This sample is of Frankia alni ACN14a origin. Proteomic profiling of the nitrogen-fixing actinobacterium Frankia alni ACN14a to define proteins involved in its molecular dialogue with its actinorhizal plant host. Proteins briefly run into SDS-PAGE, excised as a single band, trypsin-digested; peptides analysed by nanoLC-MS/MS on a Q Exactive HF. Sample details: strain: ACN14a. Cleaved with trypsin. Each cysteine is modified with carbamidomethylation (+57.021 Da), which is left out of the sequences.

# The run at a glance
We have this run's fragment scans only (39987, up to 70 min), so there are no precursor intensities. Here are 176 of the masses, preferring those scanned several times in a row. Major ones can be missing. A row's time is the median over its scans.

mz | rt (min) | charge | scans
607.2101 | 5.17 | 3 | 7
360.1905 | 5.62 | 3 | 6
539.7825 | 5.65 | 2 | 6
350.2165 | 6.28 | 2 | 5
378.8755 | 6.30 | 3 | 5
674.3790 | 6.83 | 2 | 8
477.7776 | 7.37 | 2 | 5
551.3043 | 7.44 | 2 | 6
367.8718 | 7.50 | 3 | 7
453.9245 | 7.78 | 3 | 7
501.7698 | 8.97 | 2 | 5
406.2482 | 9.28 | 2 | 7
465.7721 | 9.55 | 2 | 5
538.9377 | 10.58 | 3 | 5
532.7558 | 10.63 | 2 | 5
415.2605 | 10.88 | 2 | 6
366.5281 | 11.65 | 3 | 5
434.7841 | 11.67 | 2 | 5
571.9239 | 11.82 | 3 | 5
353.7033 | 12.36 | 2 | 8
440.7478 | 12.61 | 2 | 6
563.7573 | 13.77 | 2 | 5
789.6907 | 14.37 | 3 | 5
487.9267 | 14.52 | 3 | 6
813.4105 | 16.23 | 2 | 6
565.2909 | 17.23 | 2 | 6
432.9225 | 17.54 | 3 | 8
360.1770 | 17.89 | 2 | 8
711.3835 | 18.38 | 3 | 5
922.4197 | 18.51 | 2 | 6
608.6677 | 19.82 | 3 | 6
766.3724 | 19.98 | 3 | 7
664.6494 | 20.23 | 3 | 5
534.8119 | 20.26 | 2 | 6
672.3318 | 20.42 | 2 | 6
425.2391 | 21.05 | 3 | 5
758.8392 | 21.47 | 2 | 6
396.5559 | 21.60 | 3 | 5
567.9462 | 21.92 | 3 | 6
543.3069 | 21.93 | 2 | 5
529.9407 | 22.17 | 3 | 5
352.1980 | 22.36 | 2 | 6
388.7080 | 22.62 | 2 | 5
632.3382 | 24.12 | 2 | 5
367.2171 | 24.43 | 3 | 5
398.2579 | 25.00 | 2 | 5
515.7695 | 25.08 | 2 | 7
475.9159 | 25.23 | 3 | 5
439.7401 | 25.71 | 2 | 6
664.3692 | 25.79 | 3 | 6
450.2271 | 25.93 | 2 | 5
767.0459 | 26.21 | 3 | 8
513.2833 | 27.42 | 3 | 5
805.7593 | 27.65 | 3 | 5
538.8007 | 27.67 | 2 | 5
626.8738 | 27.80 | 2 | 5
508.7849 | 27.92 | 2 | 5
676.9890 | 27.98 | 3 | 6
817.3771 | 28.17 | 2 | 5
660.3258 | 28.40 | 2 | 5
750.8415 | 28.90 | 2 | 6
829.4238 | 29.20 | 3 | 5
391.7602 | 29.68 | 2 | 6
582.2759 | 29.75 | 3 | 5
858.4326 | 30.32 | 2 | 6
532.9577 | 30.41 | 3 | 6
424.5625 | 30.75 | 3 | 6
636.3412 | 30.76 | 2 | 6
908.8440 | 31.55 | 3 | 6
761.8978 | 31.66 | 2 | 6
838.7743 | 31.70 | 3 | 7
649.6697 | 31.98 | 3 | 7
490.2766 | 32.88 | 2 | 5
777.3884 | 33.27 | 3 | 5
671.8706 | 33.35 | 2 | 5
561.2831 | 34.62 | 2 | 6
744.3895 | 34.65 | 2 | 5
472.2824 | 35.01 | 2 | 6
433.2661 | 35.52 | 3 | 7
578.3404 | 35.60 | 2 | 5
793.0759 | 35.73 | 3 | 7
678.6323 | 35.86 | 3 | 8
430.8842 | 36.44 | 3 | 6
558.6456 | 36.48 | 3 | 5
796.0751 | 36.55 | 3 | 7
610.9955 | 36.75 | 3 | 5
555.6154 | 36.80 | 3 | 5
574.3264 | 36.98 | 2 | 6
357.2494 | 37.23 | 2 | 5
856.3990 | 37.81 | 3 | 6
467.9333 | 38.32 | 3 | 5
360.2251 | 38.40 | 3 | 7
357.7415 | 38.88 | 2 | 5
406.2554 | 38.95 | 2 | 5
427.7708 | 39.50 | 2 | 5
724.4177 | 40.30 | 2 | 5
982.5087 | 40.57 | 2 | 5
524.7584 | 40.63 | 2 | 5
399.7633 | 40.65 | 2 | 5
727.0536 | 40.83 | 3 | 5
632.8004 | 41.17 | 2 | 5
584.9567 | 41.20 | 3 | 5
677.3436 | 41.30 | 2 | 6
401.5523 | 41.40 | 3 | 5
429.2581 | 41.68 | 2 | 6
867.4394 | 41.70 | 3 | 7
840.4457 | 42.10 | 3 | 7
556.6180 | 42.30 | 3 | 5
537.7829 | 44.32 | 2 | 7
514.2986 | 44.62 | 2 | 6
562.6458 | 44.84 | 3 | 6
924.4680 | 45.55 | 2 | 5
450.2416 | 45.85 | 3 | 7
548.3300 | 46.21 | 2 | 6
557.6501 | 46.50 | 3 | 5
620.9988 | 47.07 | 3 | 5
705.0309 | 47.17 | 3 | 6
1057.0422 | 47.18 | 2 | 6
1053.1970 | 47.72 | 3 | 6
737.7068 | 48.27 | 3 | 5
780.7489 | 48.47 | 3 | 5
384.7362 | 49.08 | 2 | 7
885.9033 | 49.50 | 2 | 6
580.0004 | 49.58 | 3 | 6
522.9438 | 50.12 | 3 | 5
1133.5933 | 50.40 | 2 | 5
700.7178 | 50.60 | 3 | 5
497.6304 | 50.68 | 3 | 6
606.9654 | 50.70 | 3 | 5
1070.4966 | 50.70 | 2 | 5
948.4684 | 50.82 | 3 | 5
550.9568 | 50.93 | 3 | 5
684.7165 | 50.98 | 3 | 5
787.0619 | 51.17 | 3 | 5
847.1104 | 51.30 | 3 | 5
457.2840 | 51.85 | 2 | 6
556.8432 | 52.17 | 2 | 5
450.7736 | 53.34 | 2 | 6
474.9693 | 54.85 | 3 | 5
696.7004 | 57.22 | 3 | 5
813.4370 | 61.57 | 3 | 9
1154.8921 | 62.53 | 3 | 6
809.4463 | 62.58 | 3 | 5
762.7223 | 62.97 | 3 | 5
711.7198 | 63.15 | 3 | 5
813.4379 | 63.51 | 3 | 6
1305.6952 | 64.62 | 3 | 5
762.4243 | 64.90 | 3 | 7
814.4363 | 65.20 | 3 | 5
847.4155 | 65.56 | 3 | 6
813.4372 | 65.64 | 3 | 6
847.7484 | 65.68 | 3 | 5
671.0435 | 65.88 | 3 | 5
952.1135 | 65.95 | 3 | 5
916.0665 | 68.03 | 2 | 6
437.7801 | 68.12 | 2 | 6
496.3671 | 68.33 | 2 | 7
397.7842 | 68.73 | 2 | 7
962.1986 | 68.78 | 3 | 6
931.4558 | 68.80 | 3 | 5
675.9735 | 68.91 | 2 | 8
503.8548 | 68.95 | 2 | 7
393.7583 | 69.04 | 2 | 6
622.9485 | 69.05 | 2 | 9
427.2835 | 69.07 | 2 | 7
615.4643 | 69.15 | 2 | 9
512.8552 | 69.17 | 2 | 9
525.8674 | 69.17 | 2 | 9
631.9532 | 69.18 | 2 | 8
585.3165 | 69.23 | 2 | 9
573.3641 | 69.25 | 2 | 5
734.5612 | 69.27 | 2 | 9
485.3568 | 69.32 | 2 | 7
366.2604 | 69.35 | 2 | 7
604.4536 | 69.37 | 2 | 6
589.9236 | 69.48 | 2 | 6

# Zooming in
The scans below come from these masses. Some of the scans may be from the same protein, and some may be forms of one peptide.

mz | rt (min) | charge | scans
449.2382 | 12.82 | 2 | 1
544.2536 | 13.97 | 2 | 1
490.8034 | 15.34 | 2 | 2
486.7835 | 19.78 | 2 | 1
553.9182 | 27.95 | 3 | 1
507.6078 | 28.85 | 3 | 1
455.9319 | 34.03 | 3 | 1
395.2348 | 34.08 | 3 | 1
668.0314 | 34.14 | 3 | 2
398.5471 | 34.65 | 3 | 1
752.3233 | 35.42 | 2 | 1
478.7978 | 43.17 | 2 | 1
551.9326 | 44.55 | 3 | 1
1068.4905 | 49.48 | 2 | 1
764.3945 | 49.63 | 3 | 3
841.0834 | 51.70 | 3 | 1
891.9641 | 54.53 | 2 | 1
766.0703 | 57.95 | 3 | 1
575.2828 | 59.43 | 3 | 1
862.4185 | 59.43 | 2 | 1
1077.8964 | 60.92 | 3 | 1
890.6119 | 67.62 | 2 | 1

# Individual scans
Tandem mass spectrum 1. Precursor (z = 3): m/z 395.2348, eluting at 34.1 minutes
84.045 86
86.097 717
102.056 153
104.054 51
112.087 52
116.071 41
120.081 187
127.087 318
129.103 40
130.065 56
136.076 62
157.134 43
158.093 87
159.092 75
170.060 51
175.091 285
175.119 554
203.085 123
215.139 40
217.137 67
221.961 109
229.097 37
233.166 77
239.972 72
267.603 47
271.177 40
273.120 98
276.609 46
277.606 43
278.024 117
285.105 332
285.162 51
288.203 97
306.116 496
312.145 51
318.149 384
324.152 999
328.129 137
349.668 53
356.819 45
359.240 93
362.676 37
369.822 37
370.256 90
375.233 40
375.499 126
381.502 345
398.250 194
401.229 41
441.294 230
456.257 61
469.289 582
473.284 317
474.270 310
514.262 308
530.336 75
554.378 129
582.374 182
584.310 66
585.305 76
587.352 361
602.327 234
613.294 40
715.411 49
Suggested sequence: RGALALENALR
Confidence: firm, 99%
Protein: PPM-type phosphatase domain-containing protein (FRAAL1846, Q0RPN4)
Marked peaks: 175.119 y1, 288.203 y2, 359.240 y3, 473.284 y4, 602.327 y5, 715.411 y6, 398.250 b4, 469.289 b5, 582.374 b6, 158.093 y1-NH3, 271.177 y2-NH3, 456.257 y4-NH3, 584.310 y5-H2O, 585.305 y5-NH3, 370.256 a4, 441.294 a5, 554.378 a6, 84.045 imm. E-H2O, 86.097 imm. L/I, 102.056 imm. E, 112.087 imm. R-NH3

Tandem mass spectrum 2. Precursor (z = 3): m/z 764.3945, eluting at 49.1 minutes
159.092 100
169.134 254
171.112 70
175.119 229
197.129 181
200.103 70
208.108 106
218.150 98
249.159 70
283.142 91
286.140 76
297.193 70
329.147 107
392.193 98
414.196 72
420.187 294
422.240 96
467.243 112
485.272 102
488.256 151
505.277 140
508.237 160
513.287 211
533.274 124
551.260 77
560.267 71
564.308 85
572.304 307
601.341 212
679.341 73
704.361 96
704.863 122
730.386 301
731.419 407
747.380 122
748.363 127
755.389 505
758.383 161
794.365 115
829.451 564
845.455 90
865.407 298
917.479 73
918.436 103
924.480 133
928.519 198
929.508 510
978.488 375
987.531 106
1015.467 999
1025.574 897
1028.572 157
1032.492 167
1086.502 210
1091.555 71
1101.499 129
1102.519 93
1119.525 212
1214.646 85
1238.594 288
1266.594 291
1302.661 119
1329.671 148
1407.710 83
Suggested sequence: YFRPGPAGADSFPVVELQQGR
Confidence: good, 90%
Protein: Beta-ureidopropionase (Beta-alanine synthase) (N-carbamoyl-beta-alanine amidohydrolase) (FRAAL0165, Q0RU99)
Marked peaks: 175.119 y1, 488.256 y4, 601.341 y5, 730.386 y6, 829.451 y7, 928.519 y8, 1025.574 y9, 513.287 y9 2+, 467.243 b3, 1032.492 b10, 1119.525 b11, 560.267 b11 2+, 1266.594 b12, 679.341 y12-NH3 2+, 1015.467 b10-NH3, 508.237 b10-NH3 2+, 1101.499 b11-H2O, 551.260 b11-H2O 2+, 283.142 a2, 1238.594 a12, 758.383 precursor-H2O 3+, 169.134 internal PV-CO, 197.129 internal PV, 200.103 internal AGA

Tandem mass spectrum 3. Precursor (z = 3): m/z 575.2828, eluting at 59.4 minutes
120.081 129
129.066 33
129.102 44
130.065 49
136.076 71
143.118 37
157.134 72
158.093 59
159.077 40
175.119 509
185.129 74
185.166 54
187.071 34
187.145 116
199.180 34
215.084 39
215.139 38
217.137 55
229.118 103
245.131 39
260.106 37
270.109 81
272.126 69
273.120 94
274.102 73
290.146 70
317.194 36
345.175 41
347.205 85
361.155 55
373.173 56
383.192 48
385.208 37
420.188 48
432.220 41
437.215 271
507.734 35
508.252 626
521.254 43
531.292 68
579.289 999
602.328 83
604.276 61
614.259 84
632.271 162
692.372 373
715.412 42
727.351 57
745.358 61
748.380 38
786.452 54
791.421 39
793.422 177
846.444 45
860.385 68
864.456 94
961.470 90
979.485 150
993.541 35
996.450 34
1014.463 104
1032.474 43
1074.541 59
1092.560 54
Suggested sequence: AGMTDGVIDATLAAFDR
Confidence: firm, 99%
Protein: Purine nucleoside phosphorylase (FRAAL2201, Q0RNN6)
Marked peaks: 175.119 y1, 290.146 y2, 437.215 y3, 508.252 y4, 579.289 y5, 692.372 y6, 793.422 y7, 864.456 y8, 979.485 y9, 1092.560 y10, 129.066 b2, 260.106 b3, 361.155 b4, 632.271 b7, 745.358 b8, 860.385 b9, 1032.474 b11, 158.093 y1-NH3, 273.120 y2-NH3, 420.188 y3-NH3, 846.444 y8-H2O, 961.470 y9-H2O, 614.259 b7-H2O, 727.351 b8-H2O, 1014.463 b11-H2O, 604.276 a7, 157.134 internal LA-CO, 159.077 internal DA-CO, 185.129 internal LA, 187.071 internal DA, 187.145 internal TL-CO, 215.139 internal TL, 229.118 internal ID, 272.126 internal DGV, 274.102 internal TDG, 373.173 internal TDGV, 385.208 internal DGVI, 120.081 imm. F

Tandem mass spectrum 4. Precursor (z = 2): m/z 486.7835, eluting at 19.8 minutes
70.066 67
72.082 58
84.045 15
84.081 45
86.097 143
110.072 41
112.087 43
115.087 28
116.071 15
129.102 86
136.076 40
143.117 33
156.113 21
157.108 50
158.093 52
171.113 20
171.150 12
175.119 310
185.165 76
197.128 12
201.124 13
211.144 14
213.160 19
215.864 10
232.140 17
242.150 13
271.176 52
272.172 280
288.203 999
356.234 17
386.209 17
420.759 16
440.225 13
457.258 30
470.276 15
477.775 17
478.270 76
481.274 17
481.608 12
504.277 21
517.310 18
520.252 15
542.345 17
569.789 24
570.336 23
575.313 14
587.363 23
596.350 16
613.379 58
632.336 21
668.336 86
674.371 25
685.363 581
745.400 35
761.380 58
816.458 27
Suggested sequence: RGTAAIDLR
Confidence: firm, 99%
Protein: Purine nucleoside phosphorylase (FRAAL2201, Q0RNN6)
Marked peaks: 175.119 y1, 288.203 y2, 816.458 y8, 570.336 b6, 685.363 b7, 157.108 y1-H2O, 158.093 y1-NH3, 271.176 y2-NH3, 440.225 b5-NH3, 668.336 b7-NH3, 542.345 a6, 477.775 precursor-H2O 2+, 478.270 precursor-NH3 2+, 86.097 imm. L/I, 112.087 imm. R-NH3

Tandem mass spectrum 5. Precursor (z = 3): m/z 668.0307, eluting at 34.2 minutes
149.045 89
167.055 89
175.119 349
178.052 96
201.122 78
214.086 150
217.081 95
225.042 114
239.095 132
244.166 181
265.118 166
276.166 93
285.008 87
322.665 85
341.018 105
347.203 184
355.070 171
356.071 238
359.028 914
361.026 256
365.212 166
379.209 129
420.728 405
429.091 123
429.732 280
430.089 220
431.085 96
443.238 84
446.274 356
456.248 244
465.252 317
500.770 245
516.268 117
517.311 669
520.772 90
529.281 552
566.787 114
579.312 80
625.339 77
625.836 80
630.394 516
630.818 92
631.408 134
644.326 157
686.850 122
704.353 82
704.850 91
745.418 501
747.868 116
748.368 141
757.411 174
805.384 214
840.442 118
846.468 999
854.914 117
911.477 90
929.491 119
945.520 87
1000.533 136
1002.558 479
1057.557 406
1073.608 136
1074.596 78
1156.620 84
Suggested sequence: AGIHHQLTAAGVTDIAVATR
Confidence: firm, 99%
Protein: Purine nucleoside phosphorylase (FRAAL2201, Q0RNN6)
Marked peaks: 175.119 y1, 276.166 y2, 347.203 y3, 446.274 y4, 517.311 y5, 630.394 y6, 745.418 y7, 846.468 y8, 1002.558 y10, 379.209 b4, 516.268 b5, 644.326 b6, 322.665 b6 2+, 757.411 b7, 429.732 b8 2+, 929.491 b9, 465.252 b9 2+, 1000.533 b10, 500.770 b10 2+, 1057.557 b11, 529.281 b11 2+, 1156.620 b12, 686.850 b14 2+, 840.442 b8-H2O, 420.728 b8-H2O 2+, 911.477 b9-H2O, 456.248 b9-H2O 2+, 520.772 b11-NH3 2+, 201.122 internal VT, 217.081 internal TD

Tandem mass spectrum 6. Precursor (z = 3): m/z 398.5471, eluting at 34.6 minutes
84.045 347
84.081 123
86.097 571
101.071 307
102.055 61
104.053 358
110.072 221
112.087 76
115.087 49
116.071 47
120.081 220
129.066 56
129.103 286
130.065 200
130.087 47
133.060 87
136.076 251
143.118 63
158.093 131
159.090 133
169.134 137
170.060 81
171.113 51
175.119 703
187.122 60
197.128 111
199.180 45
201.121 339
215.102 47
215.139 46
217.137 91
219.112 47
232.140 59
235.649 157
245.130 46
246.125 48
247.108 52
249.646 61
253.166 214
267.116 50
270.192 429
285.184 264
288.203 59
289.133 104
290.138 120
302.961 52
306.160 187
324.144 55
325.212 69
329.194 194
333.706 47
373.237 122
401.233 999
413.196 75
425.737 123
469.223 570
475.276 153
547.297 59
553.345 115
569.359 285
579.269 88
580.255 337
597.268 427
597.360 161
Suggested sequence: LRMPVQYMR
Confidence: firm, 99%
Protein: Purine nucleoside phosphorylase (FRAAL2201, Q0RNN6)
Marked peaks: 175.119 y1, 306.160 y2, 469.223 y3, 270.192 b2, 401.233 b3, 201.121 b3 2+, 249.646 b4 2+, 597.360 b5, 158.093 y1-NH3, 289.133 y2-NH3, 579.269 y4-H2O, 580.255 y4-NH3, 253.166 b2-NH3, 373.237 a3, 569.359 a5, 169.134 internal PV-CO, 197.128 internal PV, 84.045 imm. Q-NH3, 86.097 imm. L/I, 101.071 imm. Q, 104.053 imm. M, 112.087 imm. R-NH3, 136.076 imm. Y

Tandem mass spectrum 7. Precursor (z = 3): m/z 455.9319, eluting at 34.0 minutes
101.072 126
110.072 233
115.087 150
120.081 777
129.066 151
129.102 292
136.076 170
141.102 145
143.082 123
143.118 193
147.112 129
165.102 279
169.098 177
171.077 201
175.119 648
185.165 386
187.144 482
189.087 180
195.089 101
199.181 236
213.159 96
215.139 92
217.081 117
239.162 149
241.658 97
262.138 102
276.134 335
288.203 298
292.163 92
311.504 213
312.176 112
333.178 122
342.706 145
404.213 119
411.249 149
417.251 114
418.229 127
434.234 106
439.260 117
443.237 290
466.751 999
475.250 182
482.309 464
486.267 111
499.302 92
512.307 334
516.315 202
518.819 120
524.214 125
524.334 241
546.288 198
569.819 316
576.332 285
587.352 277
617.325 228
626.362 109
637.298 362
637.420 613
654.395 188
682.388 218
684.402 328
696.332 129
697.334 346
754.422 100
Suggested sequence: TLDRPVPAVEIR
Confidence: firm, 99%
Protein: 3-oxoacyl-[acyl-carrier-protein] synthase (FRAAL4649, Q0RGU5)
Marked peaks: 175.119 y1, 288.203 y2, 516.315 y4, 587.352 y5, 684.402 y6, 342.706 y6 2+, 518.819 y9 2+, 576.332 y10 2+, 215.139 b2, 486.267 b4, 292.163 b5 2+, 682.388 b6, 187.144 a2, 654.395 a6

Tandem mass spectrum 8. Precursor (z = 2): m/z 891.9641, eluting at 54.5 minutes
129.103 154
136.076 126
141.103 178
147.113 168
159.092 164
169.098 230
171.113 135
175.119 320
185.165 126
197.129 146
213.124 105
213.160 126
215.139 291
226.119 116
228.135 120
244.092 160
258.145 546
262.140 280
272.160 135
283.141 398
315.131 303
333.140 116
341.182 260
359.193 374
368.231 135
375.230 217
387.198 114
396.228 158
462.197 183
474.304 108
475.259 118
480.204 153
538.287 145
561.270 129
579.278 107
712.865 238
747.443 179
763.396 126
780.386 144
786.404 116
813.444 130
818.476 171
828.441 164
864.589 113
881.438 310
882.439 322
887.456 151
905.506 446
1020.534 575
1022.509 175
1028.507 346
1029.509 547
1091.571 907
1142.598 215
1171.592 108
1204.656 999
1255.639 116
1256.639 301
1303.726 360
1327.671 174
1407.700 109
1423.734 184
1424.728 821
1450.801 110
Suggested sequence: SSSAFVLADSASSVVLSR
Confidence: firm, 99%
Protein: 3-oxoacyl-[acyl-carrier-protein] synthase (FRAAL4649, Q0RGU5)
Marked peaks: 175.119 y1, 474.304 y4, 747.443 y7, 818.476 y8, 905.506 y9, 1020.534 y10, 1091.571 y11, 1204.656 y12, 1303.726 y13, 1450.801 y14, 333.140 b4, 480.204 b5, 579.278 b6, 763.396 b8, 244.092 b3-H2O, 315.131 b4-H2O, 462.197 b5-H2O, 561.270 b6-H2O

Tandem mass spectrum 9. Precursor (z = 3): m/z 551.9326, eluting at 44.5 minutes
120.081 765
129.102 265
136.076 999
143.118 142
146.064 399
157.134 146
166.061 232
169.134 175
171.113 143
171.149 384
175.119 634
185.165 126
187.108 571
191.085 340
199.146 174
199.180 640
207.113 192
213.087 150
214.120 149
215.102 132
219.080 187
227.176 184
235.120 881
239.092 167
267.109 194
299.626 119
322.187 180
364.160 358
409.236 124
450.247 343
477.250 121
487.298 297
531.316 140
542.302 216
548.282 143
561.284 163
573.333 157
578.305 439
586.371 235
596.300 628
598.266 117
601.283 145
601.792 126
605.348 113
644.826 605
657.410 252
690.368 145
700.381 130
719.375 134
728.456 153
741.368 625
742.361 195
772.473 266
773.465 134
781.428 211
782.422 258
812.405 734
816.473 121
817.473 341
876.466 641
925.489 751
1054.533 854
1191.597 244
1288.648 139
Suggested sequence: MSFPHELAYQQFR
Confidence: firm, 99%
Protein: PPM-type phosphatase domain-containing protein (FRAAL1846, Q0RPN4)
Marked peaks: 175.119 y1, 322.187 y2, 450.247 y3, 578.305 y4, 741.368 y5, 812.405 y6, 925.489 y7, 1054.533 y8, 1191.597 y9, 596.300 y9 2+, 1288.648 y10, 644.826 y10 2+, 219.080 b2, 561.284 y4-NH3, 191.085 a2, 235.120 internal PH, 267.109 internal HE, 364.160 internal PHE, 477.250 internal PHEL, 548.282 internal PHELA, 120.081 imm. F, 136.076 imm. Y

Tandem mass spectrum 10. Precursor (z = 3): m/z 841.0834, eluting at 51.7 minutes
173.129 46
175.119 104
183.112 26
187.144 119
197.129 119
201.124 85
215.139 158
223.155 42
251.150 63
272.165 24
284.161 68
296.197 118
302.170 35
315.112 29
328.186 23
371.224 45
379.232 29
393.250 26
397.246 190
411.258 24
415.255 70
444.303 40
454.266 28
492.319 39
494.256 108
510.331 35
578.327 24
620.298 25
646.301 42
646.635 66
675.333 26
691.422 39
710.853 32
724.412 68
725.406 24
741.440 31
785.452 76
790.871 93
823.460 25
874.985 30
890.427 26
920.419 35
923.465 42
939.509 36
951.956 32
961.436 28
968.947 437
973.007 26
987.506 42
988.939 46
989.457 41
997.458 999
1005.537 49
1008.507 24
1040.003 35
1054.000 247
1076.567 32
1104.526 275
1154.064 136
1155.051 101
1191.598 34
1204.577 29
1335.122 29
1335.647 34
Suggested sequence: LTVTIGPCVCAGCYEVPAELRR
Confidence: firm, 99%
Protein: Purine nucleoside phosphorylase (FRAAL2201, Q0RNN6)
Marked peaks: 175.119 y1, 444.303 y3, 741.440 y6, 371.224 y6 2+, 675.333 y11 2+, 710.853 y12 2+, 790.871 y13 2+, 920.419 y15 2+, 968.947 y16 2+, 997.458 y17 2+, 1054.000 y18 2+, 1104.526 y19 2+, 1154.064 y20 2+, 1204.577 y21 2+, 215.139 b2, 415.255 b4, 724.412 y6-NH3, 988.939 y17-NH3 2+, 197.129 b2-H2O, 296.197 b3-H2O, 397.246 b4-H2O, 510.331 b5-H2O, 187.144 a2, 173.129 internal TV-CO, 183.112 internal TV-H2O, 201.124 internal TV, 284.161 internal TVT-H2O, 302.170 internal TVT, 315.112 internal GPC

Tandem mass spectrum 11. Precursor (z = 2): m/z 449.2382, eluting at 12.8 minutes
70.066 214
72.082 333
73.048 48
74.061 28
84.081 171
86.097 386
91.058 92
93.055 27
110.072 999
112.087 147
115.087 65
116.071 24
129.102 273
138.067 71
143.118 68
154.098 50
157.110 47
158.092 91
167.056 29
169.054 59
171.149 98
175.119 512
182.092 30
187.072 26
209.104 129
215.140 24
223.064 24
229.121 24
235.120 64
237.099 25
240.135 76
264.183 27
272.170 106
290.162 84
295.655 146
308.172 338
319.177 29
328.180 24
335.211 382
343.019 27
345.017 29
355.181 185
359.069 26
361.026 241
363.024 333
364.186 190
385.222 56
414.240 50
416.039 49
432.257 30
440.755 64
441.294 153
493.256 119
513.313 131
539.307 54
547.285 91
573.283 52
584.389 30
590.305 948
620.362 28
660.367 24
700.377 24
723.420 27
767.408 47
Suggested sequence: VAHPGFNR
Confidence: good, 95%
Protein: 3-oxoacyl-[acyl-carrier-protein] synthase (FRAAL4649, Q0RGU5)
Marked peaks: 175.119 y1, 493.256 y4, 590.305 y5, 295.655 y5 2+, 364.186 y6 2+, 308.172 b3, 157.110 y1-H2O, 158.092 y1-NH3, 573.283 y5-NH3, 290.162 b3-H2O, 143.118 a2, 209.104 internal AH, 235.120 internal HP, 70.066 imm. P, 72.082 imm. V, 110.072 imm. H, 112.087 imm. R-NH3

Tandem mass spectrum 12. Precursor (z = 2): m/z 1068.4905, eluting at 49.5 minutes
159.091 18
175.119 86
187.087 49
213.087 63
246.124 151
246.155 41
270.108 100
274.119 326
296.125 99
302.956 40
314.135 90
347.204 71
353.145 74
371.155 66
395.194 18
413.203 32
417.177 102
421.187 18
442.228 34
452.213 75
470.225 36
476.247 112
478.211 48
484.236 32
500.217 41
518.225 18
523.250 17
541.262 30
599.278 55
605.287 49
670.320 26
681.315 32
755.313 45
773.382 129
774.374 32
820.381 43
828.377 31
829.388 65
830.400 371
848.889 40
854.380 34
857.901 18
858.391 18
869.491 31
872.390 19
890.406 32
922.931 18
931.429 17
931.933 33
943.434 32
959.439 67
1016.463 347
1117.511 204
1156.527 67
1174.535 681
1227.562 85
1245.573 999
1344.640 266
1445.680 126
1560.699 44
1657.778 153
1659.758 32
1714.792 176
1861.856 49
Suggested sequence: SWFGPDTVAGTGEGPAEETAR isolated at M+1
Confidence: firm, 99%
Protein: PPM-type phosphatase domain-containing protein (FRAAL1846, Q0RPN4)
Marked peaks: 175.119 y1, 246.155 y2, 347.204 y3, 476.247 y4, 605.287 y5, 773.382 y7, 830.400 y8, 959.439 y9, 1016.463 y10, 1117.511 y11, 1174.535 y12, 1245.573 y13, 1344.640 y14, 1445.680 y15, 1657.778 y17, 829.388 y17 2+, 1714.792 y18, 857.901 y18 2+, 1861.856 y19, 931.429 y19 2+, 274.119 b2, 421.187 b3, 478.211 b4, 890.406 b8, 1156.527 y12-H2O, 1227.562 y13-H2O, 820.381 y17-H2O 2+, 848.889 y18-H2O 2+, 872.390 b8-H2O, 943.434 b9-H2O, 246.124 a2, 213.087 internal PD, 270.108 internal GPD, 296.125 internal PDT-H2O, 314.135 internal PDT, 371.155 internal GPDT, 413.203 internal PDTV, 417.177 internal FGPD, 541.262 internal PDTVAG, 159.091 imm. W, 931.933 y19 2+ isotope

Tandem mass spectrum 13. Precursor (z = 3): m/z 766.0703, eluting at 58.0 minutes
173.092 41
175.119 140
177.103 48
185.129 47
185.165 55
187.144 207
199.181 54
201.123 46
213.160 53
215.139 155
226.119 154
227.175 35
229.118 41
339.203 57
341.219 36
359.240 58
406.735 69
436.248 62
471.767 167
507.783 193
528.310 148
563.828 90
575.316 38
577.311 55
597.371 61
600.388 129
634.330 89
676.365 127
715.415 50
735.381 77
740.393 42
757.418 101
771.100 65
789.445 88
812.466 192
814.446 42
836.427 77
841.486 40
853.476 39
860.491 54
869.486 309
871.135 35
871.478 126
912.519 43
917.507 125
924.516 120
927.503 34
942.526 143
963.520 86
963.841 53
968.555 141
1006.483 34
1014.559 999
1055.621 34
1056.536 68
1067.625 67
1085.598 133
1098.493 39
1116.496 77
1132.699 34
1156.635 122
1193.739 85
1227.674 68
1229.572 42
Suggested sequence: ADGPDGLGFNTAIVVGPDGALLAR
Confidence: good, 90%
Protein: Beta-ureidopropionase (Beta-alanine synthase) (N-carbamoyl-beta-alanine amidohydrolase) (FRAAL0165, Q0RU99)
Marked peaks: 175.119 y1, 359.240 y3, 600.388 y6, 715.415 y7, 812.466 y8, 406.735 y8 2+, 869.486 y9, 968.555 y10, 1067.625 y11, 1116.496 b12, 1229.572 b13, 912.519 y19-NH3 2+, 1098.493 b12-H2O

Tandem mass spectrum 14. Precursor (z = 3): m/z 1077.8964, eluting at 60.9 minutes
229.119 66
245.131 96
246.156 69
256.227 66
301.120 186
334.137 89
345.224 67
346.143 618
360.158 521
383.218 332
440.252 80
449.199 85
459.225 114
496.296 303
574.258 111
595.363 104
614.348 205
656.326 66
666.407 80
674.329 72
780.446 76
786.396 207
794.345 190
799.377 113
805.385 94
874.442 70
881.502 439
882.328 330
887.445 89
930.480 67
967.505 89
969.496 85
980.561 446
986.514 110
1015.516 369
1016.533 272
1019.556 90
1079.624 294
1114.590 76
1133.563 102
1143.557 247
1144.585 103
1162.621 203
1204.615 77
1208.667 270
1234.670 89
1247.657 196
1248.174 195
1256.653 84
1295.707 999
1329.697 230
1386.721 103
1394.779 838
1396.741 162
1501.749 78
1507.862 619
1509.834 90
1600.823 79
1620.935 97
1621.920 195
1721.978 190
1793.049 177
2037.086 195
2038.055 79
Suggested sequence: DVMLDYGITSVEDATLLVSEVVTNAVLHAR isolated at M+1
Confidence: firm, 99%
Protein: PPM-type phosphatase domain-containing protein (FRAAL1846, Q0RPN4)
Marked peaks: 246.156 y2, 383.218 y3, 496.296 y4, 595.363 y5, 666.407 y6, 780.446 y7, 881.502 y8, 980.561 y9, 1079.624 y10, 1208.667 y11, 1295.707 y12, 1394.779 y13, 1507.862 y14, 1620.935 y15, 1721.978 y16, 1793.049 y17, 2037.086 y19, 1162.621 y22 2+, 1247.657 y24 2+, 1386.721 y26 2+, 346.143 b3, 459.225 b4, 574.258 b5, 794.345 b7, 229.119 internal LD, 245.131 internal ML, 360.158 internal MLD, 449.199 internal LDYG

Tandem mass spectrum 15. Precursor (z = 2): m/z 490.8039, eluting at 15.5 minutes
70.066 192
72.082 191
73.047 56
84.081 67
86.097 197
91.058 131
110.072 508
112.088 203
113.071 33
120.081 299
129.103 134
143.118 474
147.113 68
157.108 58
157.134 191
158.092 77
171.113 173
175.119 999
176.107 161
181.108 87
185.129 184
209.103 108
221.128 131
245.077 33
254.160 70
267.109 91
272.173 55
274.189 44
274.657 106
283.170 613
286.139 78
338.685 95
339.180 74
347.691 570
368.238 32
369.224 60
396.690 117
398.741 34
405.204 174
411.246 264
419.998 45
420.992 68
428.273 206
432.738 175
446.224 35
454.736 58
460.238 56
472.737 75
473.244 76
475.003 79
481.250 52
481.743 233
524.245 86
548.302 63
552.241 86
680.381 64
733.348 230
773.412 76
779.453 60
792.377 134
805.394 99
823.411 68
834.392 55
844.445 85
Suggested sequence: AIVATRPPR
Confidence: tentative, 50%
Protein: PPM-type phosphatase domain-containing protein (FRAAL1846, Q0RPN4), if the peptide is right
Marked peaks: 175.119 y1, 272.173 y2, 369.224 y3, 398.741 y7 2+, 185.129 b2, 157.108 y1-H2O, 158.092 y1-NH3, 254.160 y2-H2O, 680.381 y6-NH3, 779.453 y7-NH3, 157.134 a2, 70.066 imm. P, 72.082 imm. V, 86.097 imm. L/I, 112.088 imm. R-NH3

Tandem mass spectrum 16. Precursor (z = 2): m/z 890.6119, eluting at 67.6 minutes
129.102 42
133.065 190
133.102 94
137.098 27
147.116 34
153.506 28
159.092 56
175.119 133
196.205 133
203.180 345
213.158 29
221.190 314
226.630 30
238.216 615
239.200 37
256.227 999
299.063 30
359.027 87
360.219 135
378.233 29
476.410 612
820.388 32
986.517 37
Suggested sequence: unassigned

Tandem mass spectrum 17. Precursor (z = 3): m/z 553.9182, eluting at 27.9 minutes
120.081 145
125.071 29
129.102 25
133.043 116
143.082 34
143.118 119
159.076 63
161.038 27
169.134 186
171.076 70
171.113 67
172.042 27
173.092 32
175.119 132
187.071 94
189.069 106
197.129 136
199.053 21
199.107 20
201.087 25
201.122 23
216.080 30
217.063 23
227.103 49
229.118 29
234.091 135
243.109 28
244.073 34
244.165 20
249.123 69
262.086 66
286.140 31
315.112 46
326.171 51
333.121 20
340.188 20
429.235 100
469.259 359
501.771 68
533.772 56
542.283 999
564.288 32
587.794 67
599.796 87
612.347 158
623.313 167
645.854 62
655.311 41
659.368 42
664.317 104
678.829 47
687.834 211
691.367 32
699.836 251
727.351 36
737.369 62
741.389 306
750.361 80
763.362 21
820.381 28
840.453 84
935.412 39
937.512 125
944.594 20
Suggested sequence: CTAEDPELYSYRR
Confidence: firm, 99%
Protein: Purine nucleoside phosphorylase (FRAAL2201, Q0RNN6)
Marked peaks: 175.119 y1, 429.235 y6 2+, 542.283 y8 2+, 599.796 y9 2+, 664.317 y10 2+, 699.836 y11 2+, 750.361 y12 2+, 262.086 b2, 333.121 b3, 564.288 y4-NH3, 727.351 y5-NH3, 533.772 y8-NH3 2+, 655.311 y10-H2O 2+, 244.073 b2-H2O, 315.112 b3-H2O, 133.043 a1, 234.091 a2, 173.092 internal TA, 199.107 internal PE-CO, 201.087 internal AE, 227.103 internal PE, 340.188 internal PEL
Probably mixed in: VADGPDDAFAK/2 at m/z 553.26, with 171.113 b2, 286.140 b3, 763.362 y7, 820.381 y8, 935.412 y9

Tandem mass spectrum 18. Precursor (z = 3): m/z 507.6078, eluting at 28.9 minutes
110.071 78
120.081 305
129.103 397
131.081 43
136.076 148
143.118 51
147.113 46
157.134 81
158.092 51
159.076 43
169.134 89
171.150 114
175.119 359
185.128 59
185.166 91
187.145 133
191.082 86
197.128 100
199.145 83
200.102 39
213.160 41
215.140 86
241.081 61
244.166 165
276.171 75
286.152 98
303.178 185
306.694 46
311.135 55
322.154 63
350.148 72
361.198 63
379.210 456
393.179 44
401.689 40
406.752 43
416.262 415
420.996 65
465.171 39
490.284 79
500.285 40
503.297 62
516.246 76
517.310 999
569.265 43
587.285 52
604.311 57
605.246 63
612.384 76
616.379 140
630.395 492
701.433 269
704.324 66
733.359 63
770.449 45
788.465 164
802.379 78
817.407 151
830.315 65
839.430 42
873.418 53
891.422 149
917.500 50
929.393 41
Suggested sequence: FKEAQESALTLQR
Confidence: good, 95%
Protein: PPM-type phosphatase domain-containing protein (FRAAL1846, Q0RPN4)
Marked peaks: 175.119 y1, 303.178 y2, 416.262 y3, 517.310 y4, 630.395 y5, 701.433 y6, 788.465 y7, 917.500 y8, 276.171 b2, 604.311 b5, 733.359 b6, 891.422 b8, 158.092 y1-NH3, 286.152 y2-NH3, 500.285 y4-NH3, 612.384 y5-H2O, 306.694 y5-H2O 2+, 770.449 y7-H2O, 587.285 b5-NH3, 802.379 b7-H2O, 401.689 b7-H2O 2+, 873.418 b8-H2O, 131.081 internal SA-CO, 157.134 internal AL-CO, 159.076 internal SA, 185.128 internal AL, 187.145 internal LT-CO, 197.128 internal LT-H2O, 200.102 internal AQ, 215.140 internal LT, 120.081 imm. F

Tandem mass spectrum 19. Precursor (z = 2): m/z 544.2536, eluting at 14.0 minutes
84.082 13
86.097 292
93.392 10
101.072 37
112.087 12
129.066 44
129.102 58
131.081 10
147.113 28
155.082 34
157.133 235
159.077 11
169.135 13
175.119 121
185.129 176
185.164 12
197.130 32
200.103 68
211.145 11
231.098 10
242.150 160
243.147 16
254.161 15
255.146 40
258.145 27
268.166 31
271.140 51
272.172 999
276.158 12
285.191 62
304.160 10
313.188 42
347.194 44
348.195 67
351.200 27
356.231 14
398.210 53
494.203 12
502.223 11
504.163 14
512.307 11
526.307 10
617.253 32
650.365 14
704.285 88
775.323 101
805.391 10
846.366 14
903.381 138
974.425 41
Suggested sequence: LAGAASDDDPR
Confidence: firm, 99%
Protein: RNA polymerase sigma factor 70 region 4 type 2 domain-containing protein (FRAAL0117, Q0RUE3)
Marked peaks: 175.119 y1, 272.172 y2, 502.223 y4, 617.253 y5, 704.285 y6, 775.323 y7, 846.366 y8, 903.381 y9, 974.425 y10, 185.129 b2, 242.150 b3, 313.188 b4, 254.161 y2-H2O, 255.146 y2-NH3, 157.133 a2, 285.191 a4, 101.072 internal AG-CO, 129.066 internal AG, 131.081 internal AS-CO, 159.077 internal AS, 200.103 internal AGA, 271.140 internal AGAA, 86.097 imm. L/I, 112.087 imm. R-NH3

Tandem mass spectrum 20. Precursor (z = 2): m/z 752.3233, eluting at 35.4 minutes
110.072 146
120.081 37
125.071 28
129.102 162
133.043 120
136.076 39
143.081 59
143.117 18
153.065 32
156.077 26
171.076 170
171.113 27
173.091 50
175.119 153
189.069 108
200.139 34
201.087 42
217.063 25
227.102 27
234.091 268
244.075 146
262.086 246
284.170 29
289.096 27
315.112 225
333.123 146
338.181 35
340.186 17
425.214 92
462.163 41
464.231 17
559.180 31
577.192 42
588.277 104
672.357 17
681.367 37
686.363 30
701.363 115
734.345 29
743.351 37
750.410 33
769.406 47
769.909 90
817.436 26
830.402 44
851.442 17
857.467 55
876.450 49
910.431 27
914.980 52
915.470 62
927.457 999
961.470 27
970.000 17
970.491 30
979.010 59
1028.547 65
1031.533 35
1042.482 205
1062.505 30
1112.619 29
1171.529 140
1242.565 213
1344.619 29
Compared with scan 17, this peptide measures about 156.10 Da lighter. Shared peaks include scan 17's b2, b3 and y1. Moved by the same mass, divided by the ion's charge: that scan's y8 2+ to 464.231 (y7 2+ here).
Suggested sequence: CTAEDPELYSYR
Confidence: firm, 99%
Protein: Purine nucleoside phosphorylase (FRAAL2201, Q0RNN6)
Marked peaks: 175.119 y1, 338.181 y2, 425.214 y3, 588.277 y4, 701.363 y5, 830.402 y6, 927.457 y7, 464.231 y7 2+, 1042.482 y8, 1171.529 y9, 1242.565 y10, 262.086 b2, 333.123 b3, 462.163 b4, 577.192 b5, 910.431 y7-NH3, 244.075 b2-H2O, 315.112 b3-H2O, 559.180 b5-H2O, 133.043 a1, 234.091 a2, 173.091 internal TA, 201.087 internal AE, 227.102 internal PE, 340.186 internal PEL, 136.076 imm. Y

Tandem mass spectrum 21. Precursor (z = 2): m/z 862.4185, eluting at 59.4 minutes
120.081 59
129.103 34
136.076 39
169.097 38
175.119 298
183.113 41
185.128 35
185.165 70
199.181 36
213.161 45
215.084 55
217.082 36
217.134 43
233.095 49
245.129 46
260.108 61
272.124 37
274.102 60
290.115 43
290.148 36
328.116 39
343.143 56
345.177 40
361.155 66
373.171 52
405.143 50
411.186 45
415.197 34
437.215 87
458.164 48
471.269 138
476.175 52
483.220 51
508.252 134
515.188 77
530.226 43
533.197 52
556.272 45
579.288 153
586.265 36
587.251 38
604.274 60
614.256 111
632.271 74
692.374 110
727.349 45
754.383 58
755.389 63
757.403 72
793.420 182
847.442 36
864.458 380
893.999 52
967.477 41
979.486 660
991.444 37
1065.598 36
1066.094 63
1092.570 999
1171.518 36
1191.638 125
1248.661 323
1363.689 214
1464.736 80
The same neutral mass as scan 3, at another charge and at about the same time. Recurring here: scan 3's y3, y4, y5, y6, y7, y8, y9 and y10.
Suggested sequence: AGMTDGVIDATLAAFDR
Confidence: firm, 99%
Protein: Purine nucleoside phosphorylase (FRAAL2201, Q0RNN6)
Marked peaks: 175.119 y1, 290.148 y2, 437.215 y3, 508.252 y4, 579.288 y5, 692.374 y6, 793.420 y7, 864.458 y8, 979.486 y9, 1092.570 y10, 1191.638 y11, 1248.661 y12, 1363.689 y13, 1464.736 y14, 260.108 b3, 361.155 b4, 533.197 b6, 632.271 b7, 343.143 b4-H2O, 515.188 b6-H2O, 614.256 b7-H2O, 727.349 b8-H2O, 604.274 a7, 185.128 internal LA, 185.165 internal VI-CO, 213.161 internal VI, 215.084 internal MT-H2O, 217.082 internal TD, 233.095 internal MT, 272.124 internal DGV, 274.102 internal TDG, 290.115 internal GMT, 373.171 internal TDGV, 405.143 internal GMTD, 120.081 imm. F

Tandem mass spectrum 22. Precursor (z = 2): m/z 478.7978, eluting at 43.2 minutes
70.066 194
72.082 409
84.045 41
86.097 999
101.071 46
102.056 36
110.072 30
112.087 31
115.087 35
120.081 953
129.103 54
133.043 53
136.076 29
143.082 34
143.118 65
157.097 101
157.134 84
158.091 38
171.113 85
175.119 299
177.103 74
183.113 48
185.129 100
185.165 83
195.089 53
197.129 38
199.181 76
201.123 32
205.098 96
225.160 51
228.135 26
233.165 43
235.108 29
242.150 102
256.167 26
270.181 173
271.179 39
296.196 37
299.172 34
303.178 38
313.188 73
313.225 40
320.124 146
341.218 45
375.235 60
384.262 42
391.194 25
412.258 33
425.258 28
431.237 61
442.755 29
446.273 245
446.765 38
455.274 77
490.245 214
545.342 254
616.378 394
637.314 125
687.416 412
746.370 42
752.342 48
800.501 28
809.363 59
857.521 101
Suggested sequence: VGLAAVASLR
Confidence: firm, 99%
Protein: RNA polymerase sigma factor 70 region 4 type 2 domain-containing protein (FRAAL0117, Q0RUE3)
Marked peaks: 175.119 y1, 375.235 y3, 446.273 y4, 545.342 y5, 616.378 y6, 687.416 y7, 800.501 y8, 857.521 y9, 157.097 b2, 270.181 b3, 341.218 b4, 412.258 b5, 158.091 y1-NH3, 271.179 y2-NH3, 129.103 a2, 313.225 a4, 384.262 a5, 115.087 internal AA-CO, 143.082 internal AA, 143.118 internal GL-CO, 157.134 internal LA-CO, 171.113 internal GL, 183.113 internal SL-H2O, 185.129 internal LA, 201.123 internal SL, 242.150 internal GLA, 256.167 internal LAA, 313.188 internal GLAA, 72.082 imm. V, 86.097 imm. L/I, 112.087 imm. R-NH3
Probably mixed in: FGDFPSMR/2 at m/z 478.72, with 205.098 b2, 320.124 b3, 490.245 y4, 637.314 y5, 752.342 y6, 809.363 y7

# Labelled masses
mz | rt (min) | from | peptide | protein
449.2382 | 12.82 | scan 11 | VAHPGFNR | 3-oxoacyl-[acyl-carrier-protein] synthase (Q0RGU5)
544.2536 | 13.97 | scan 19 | LAGAASDDDPR | RNA polymerase sigma factor 70 region 4 type 2 domain-containing protein (Q0RUE3)
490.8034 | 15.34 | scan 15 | AIVATRPPR (uncertain) | PPM-type phosphatase domain-containing protein (Q0RPN4), if the peptide is right
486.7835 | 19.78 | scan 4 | RGTAAIDLR | Purine nucleoside phosphorylase (Q0RNN6)
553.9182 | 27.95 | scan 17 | CTAEDPELYSYRR | Purine nucleoside phosphorylase (Q0RNN6)
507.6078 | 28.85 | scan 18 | FKEAQESALTLQR | PPM-type phosphatase domain-containing protein (Q0RPN4)
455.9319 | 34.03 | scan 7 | TLDRPVPAVEIR | 3-oxoacyl-[acyl-carrier-protein] synthase (Q0RGU5)
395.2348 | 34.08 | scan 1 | RGALALENALR | PPM-type phosphatase domain-containing protein (Q0RPN4)
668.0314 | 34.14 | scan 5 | AGIHHQLTAAGVTDIAVATR | Purine nucleoside phosphorylase (Q0RNN6)
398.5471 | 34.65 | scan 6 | LRMPVQYMR | Purine nucleoside phosphorylase (Q0RNN6)
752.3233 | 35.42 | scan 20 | CTAEDPELYSYR | Purine nucleoside phosphorylase (Q0RNN6)
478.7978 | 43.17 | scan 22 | VGLAAVASLR | RNA polymerase sigma factor 70 region 4 type 2 domain-containing protein (Q0RUE3)
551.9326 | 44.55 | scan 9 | MSFPHELAYQQFR | PPM-type phosphatase domain-containing protein (Q0RPN4)
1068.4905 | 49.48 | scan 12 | SWFGPDTVAGTGEGPAEETAR isolated at M+1 | PPM-type phosphatase domain-containing protein (Q0RPN4)
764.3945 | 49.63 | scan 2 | YFRPGPAGADSFPVVELQQGR | Beta-ureidopropionase (Beta-alanine synthase) (N-carbamoyl-beta-alanine amidohydrolase) (Q0RU99)
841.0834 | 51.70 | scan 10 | LTVTIGPCVCAGCYEVPAELRR | Purine nucleoside phosphorylase (Q0RNN6)
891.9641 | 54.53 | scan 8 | SSSAFVLADSASSVVLSR | 3-oxoacyl-[acyl-carrier-protein] synthase (Q0RGU5)
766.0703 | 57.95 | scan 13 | ADGPDGLGFNTAIVVGPDGALLAR | Beta-ureidopropionase (Beta-alanine synthase) (N-carbamoyl-beta-alanine amidohydrolase) (Q0RU99)
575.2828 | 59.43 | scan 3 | AGMTDGVIDATLAAFDR | Purine nucleoside phosphorylase (Q0RNN6)
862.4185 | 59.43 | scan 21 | AGMTDGVIDATLAAFDR | Purine nucleoside phosphorylase (Q0RNN6)
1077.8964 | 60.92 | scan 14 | DVMLDYGITSVEDATLLVSEVVTNAVLHAR isolated at M+1 | PPM-type phosphatase domain-containing protein (Q0RPN4)
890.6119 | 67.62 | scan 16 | unlabelled | -

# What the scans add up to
- Scans 1, 9, 12, 14 and 18: 5 peptides of PPM-type phosphatase domain-containing protein (FRAAL1846, Q0RPN4). These scans cover residues 161-173, 218-241, 535-555 and 610-639 of its 753 residues. Scan 15 may belong here too.
- Scans 2 and 13: 2 peptides of Beta-ureidopropionase (Beta-alanine synthase) (N-carbamoyl-beta-alanine amidohydrolase) (FRAAL0165, Q0RU99). These scans cover residues 143-166 and 183-203 of its 345 residues.
- Scans 3, 4, 5, 6, 10, 17, 20 and 21: 7 peptides of Purine nucleoside phosphorylase (FRAAL2201, Q0RNN6). These scans cover residues 44-52, 109-125, 133-154 and 169-210 of its 227 residues.
- Scans 7, 8 and 11: 3 peptides of 3-oxoacyl-[acyl-carrier-protein] synthase (FRAAL4649, Q0RGU5). These scans cover residues 99-110, 154-171 and 259-266 of its 347 residues.
- Scans 19 and 22: 2 peptides of RNA polymerase sigma factor 70 region 4 type 2 domain-containing protein (FRAAL0117, Q0RUE3). These scans cover residues 6-26 of its 73 residues.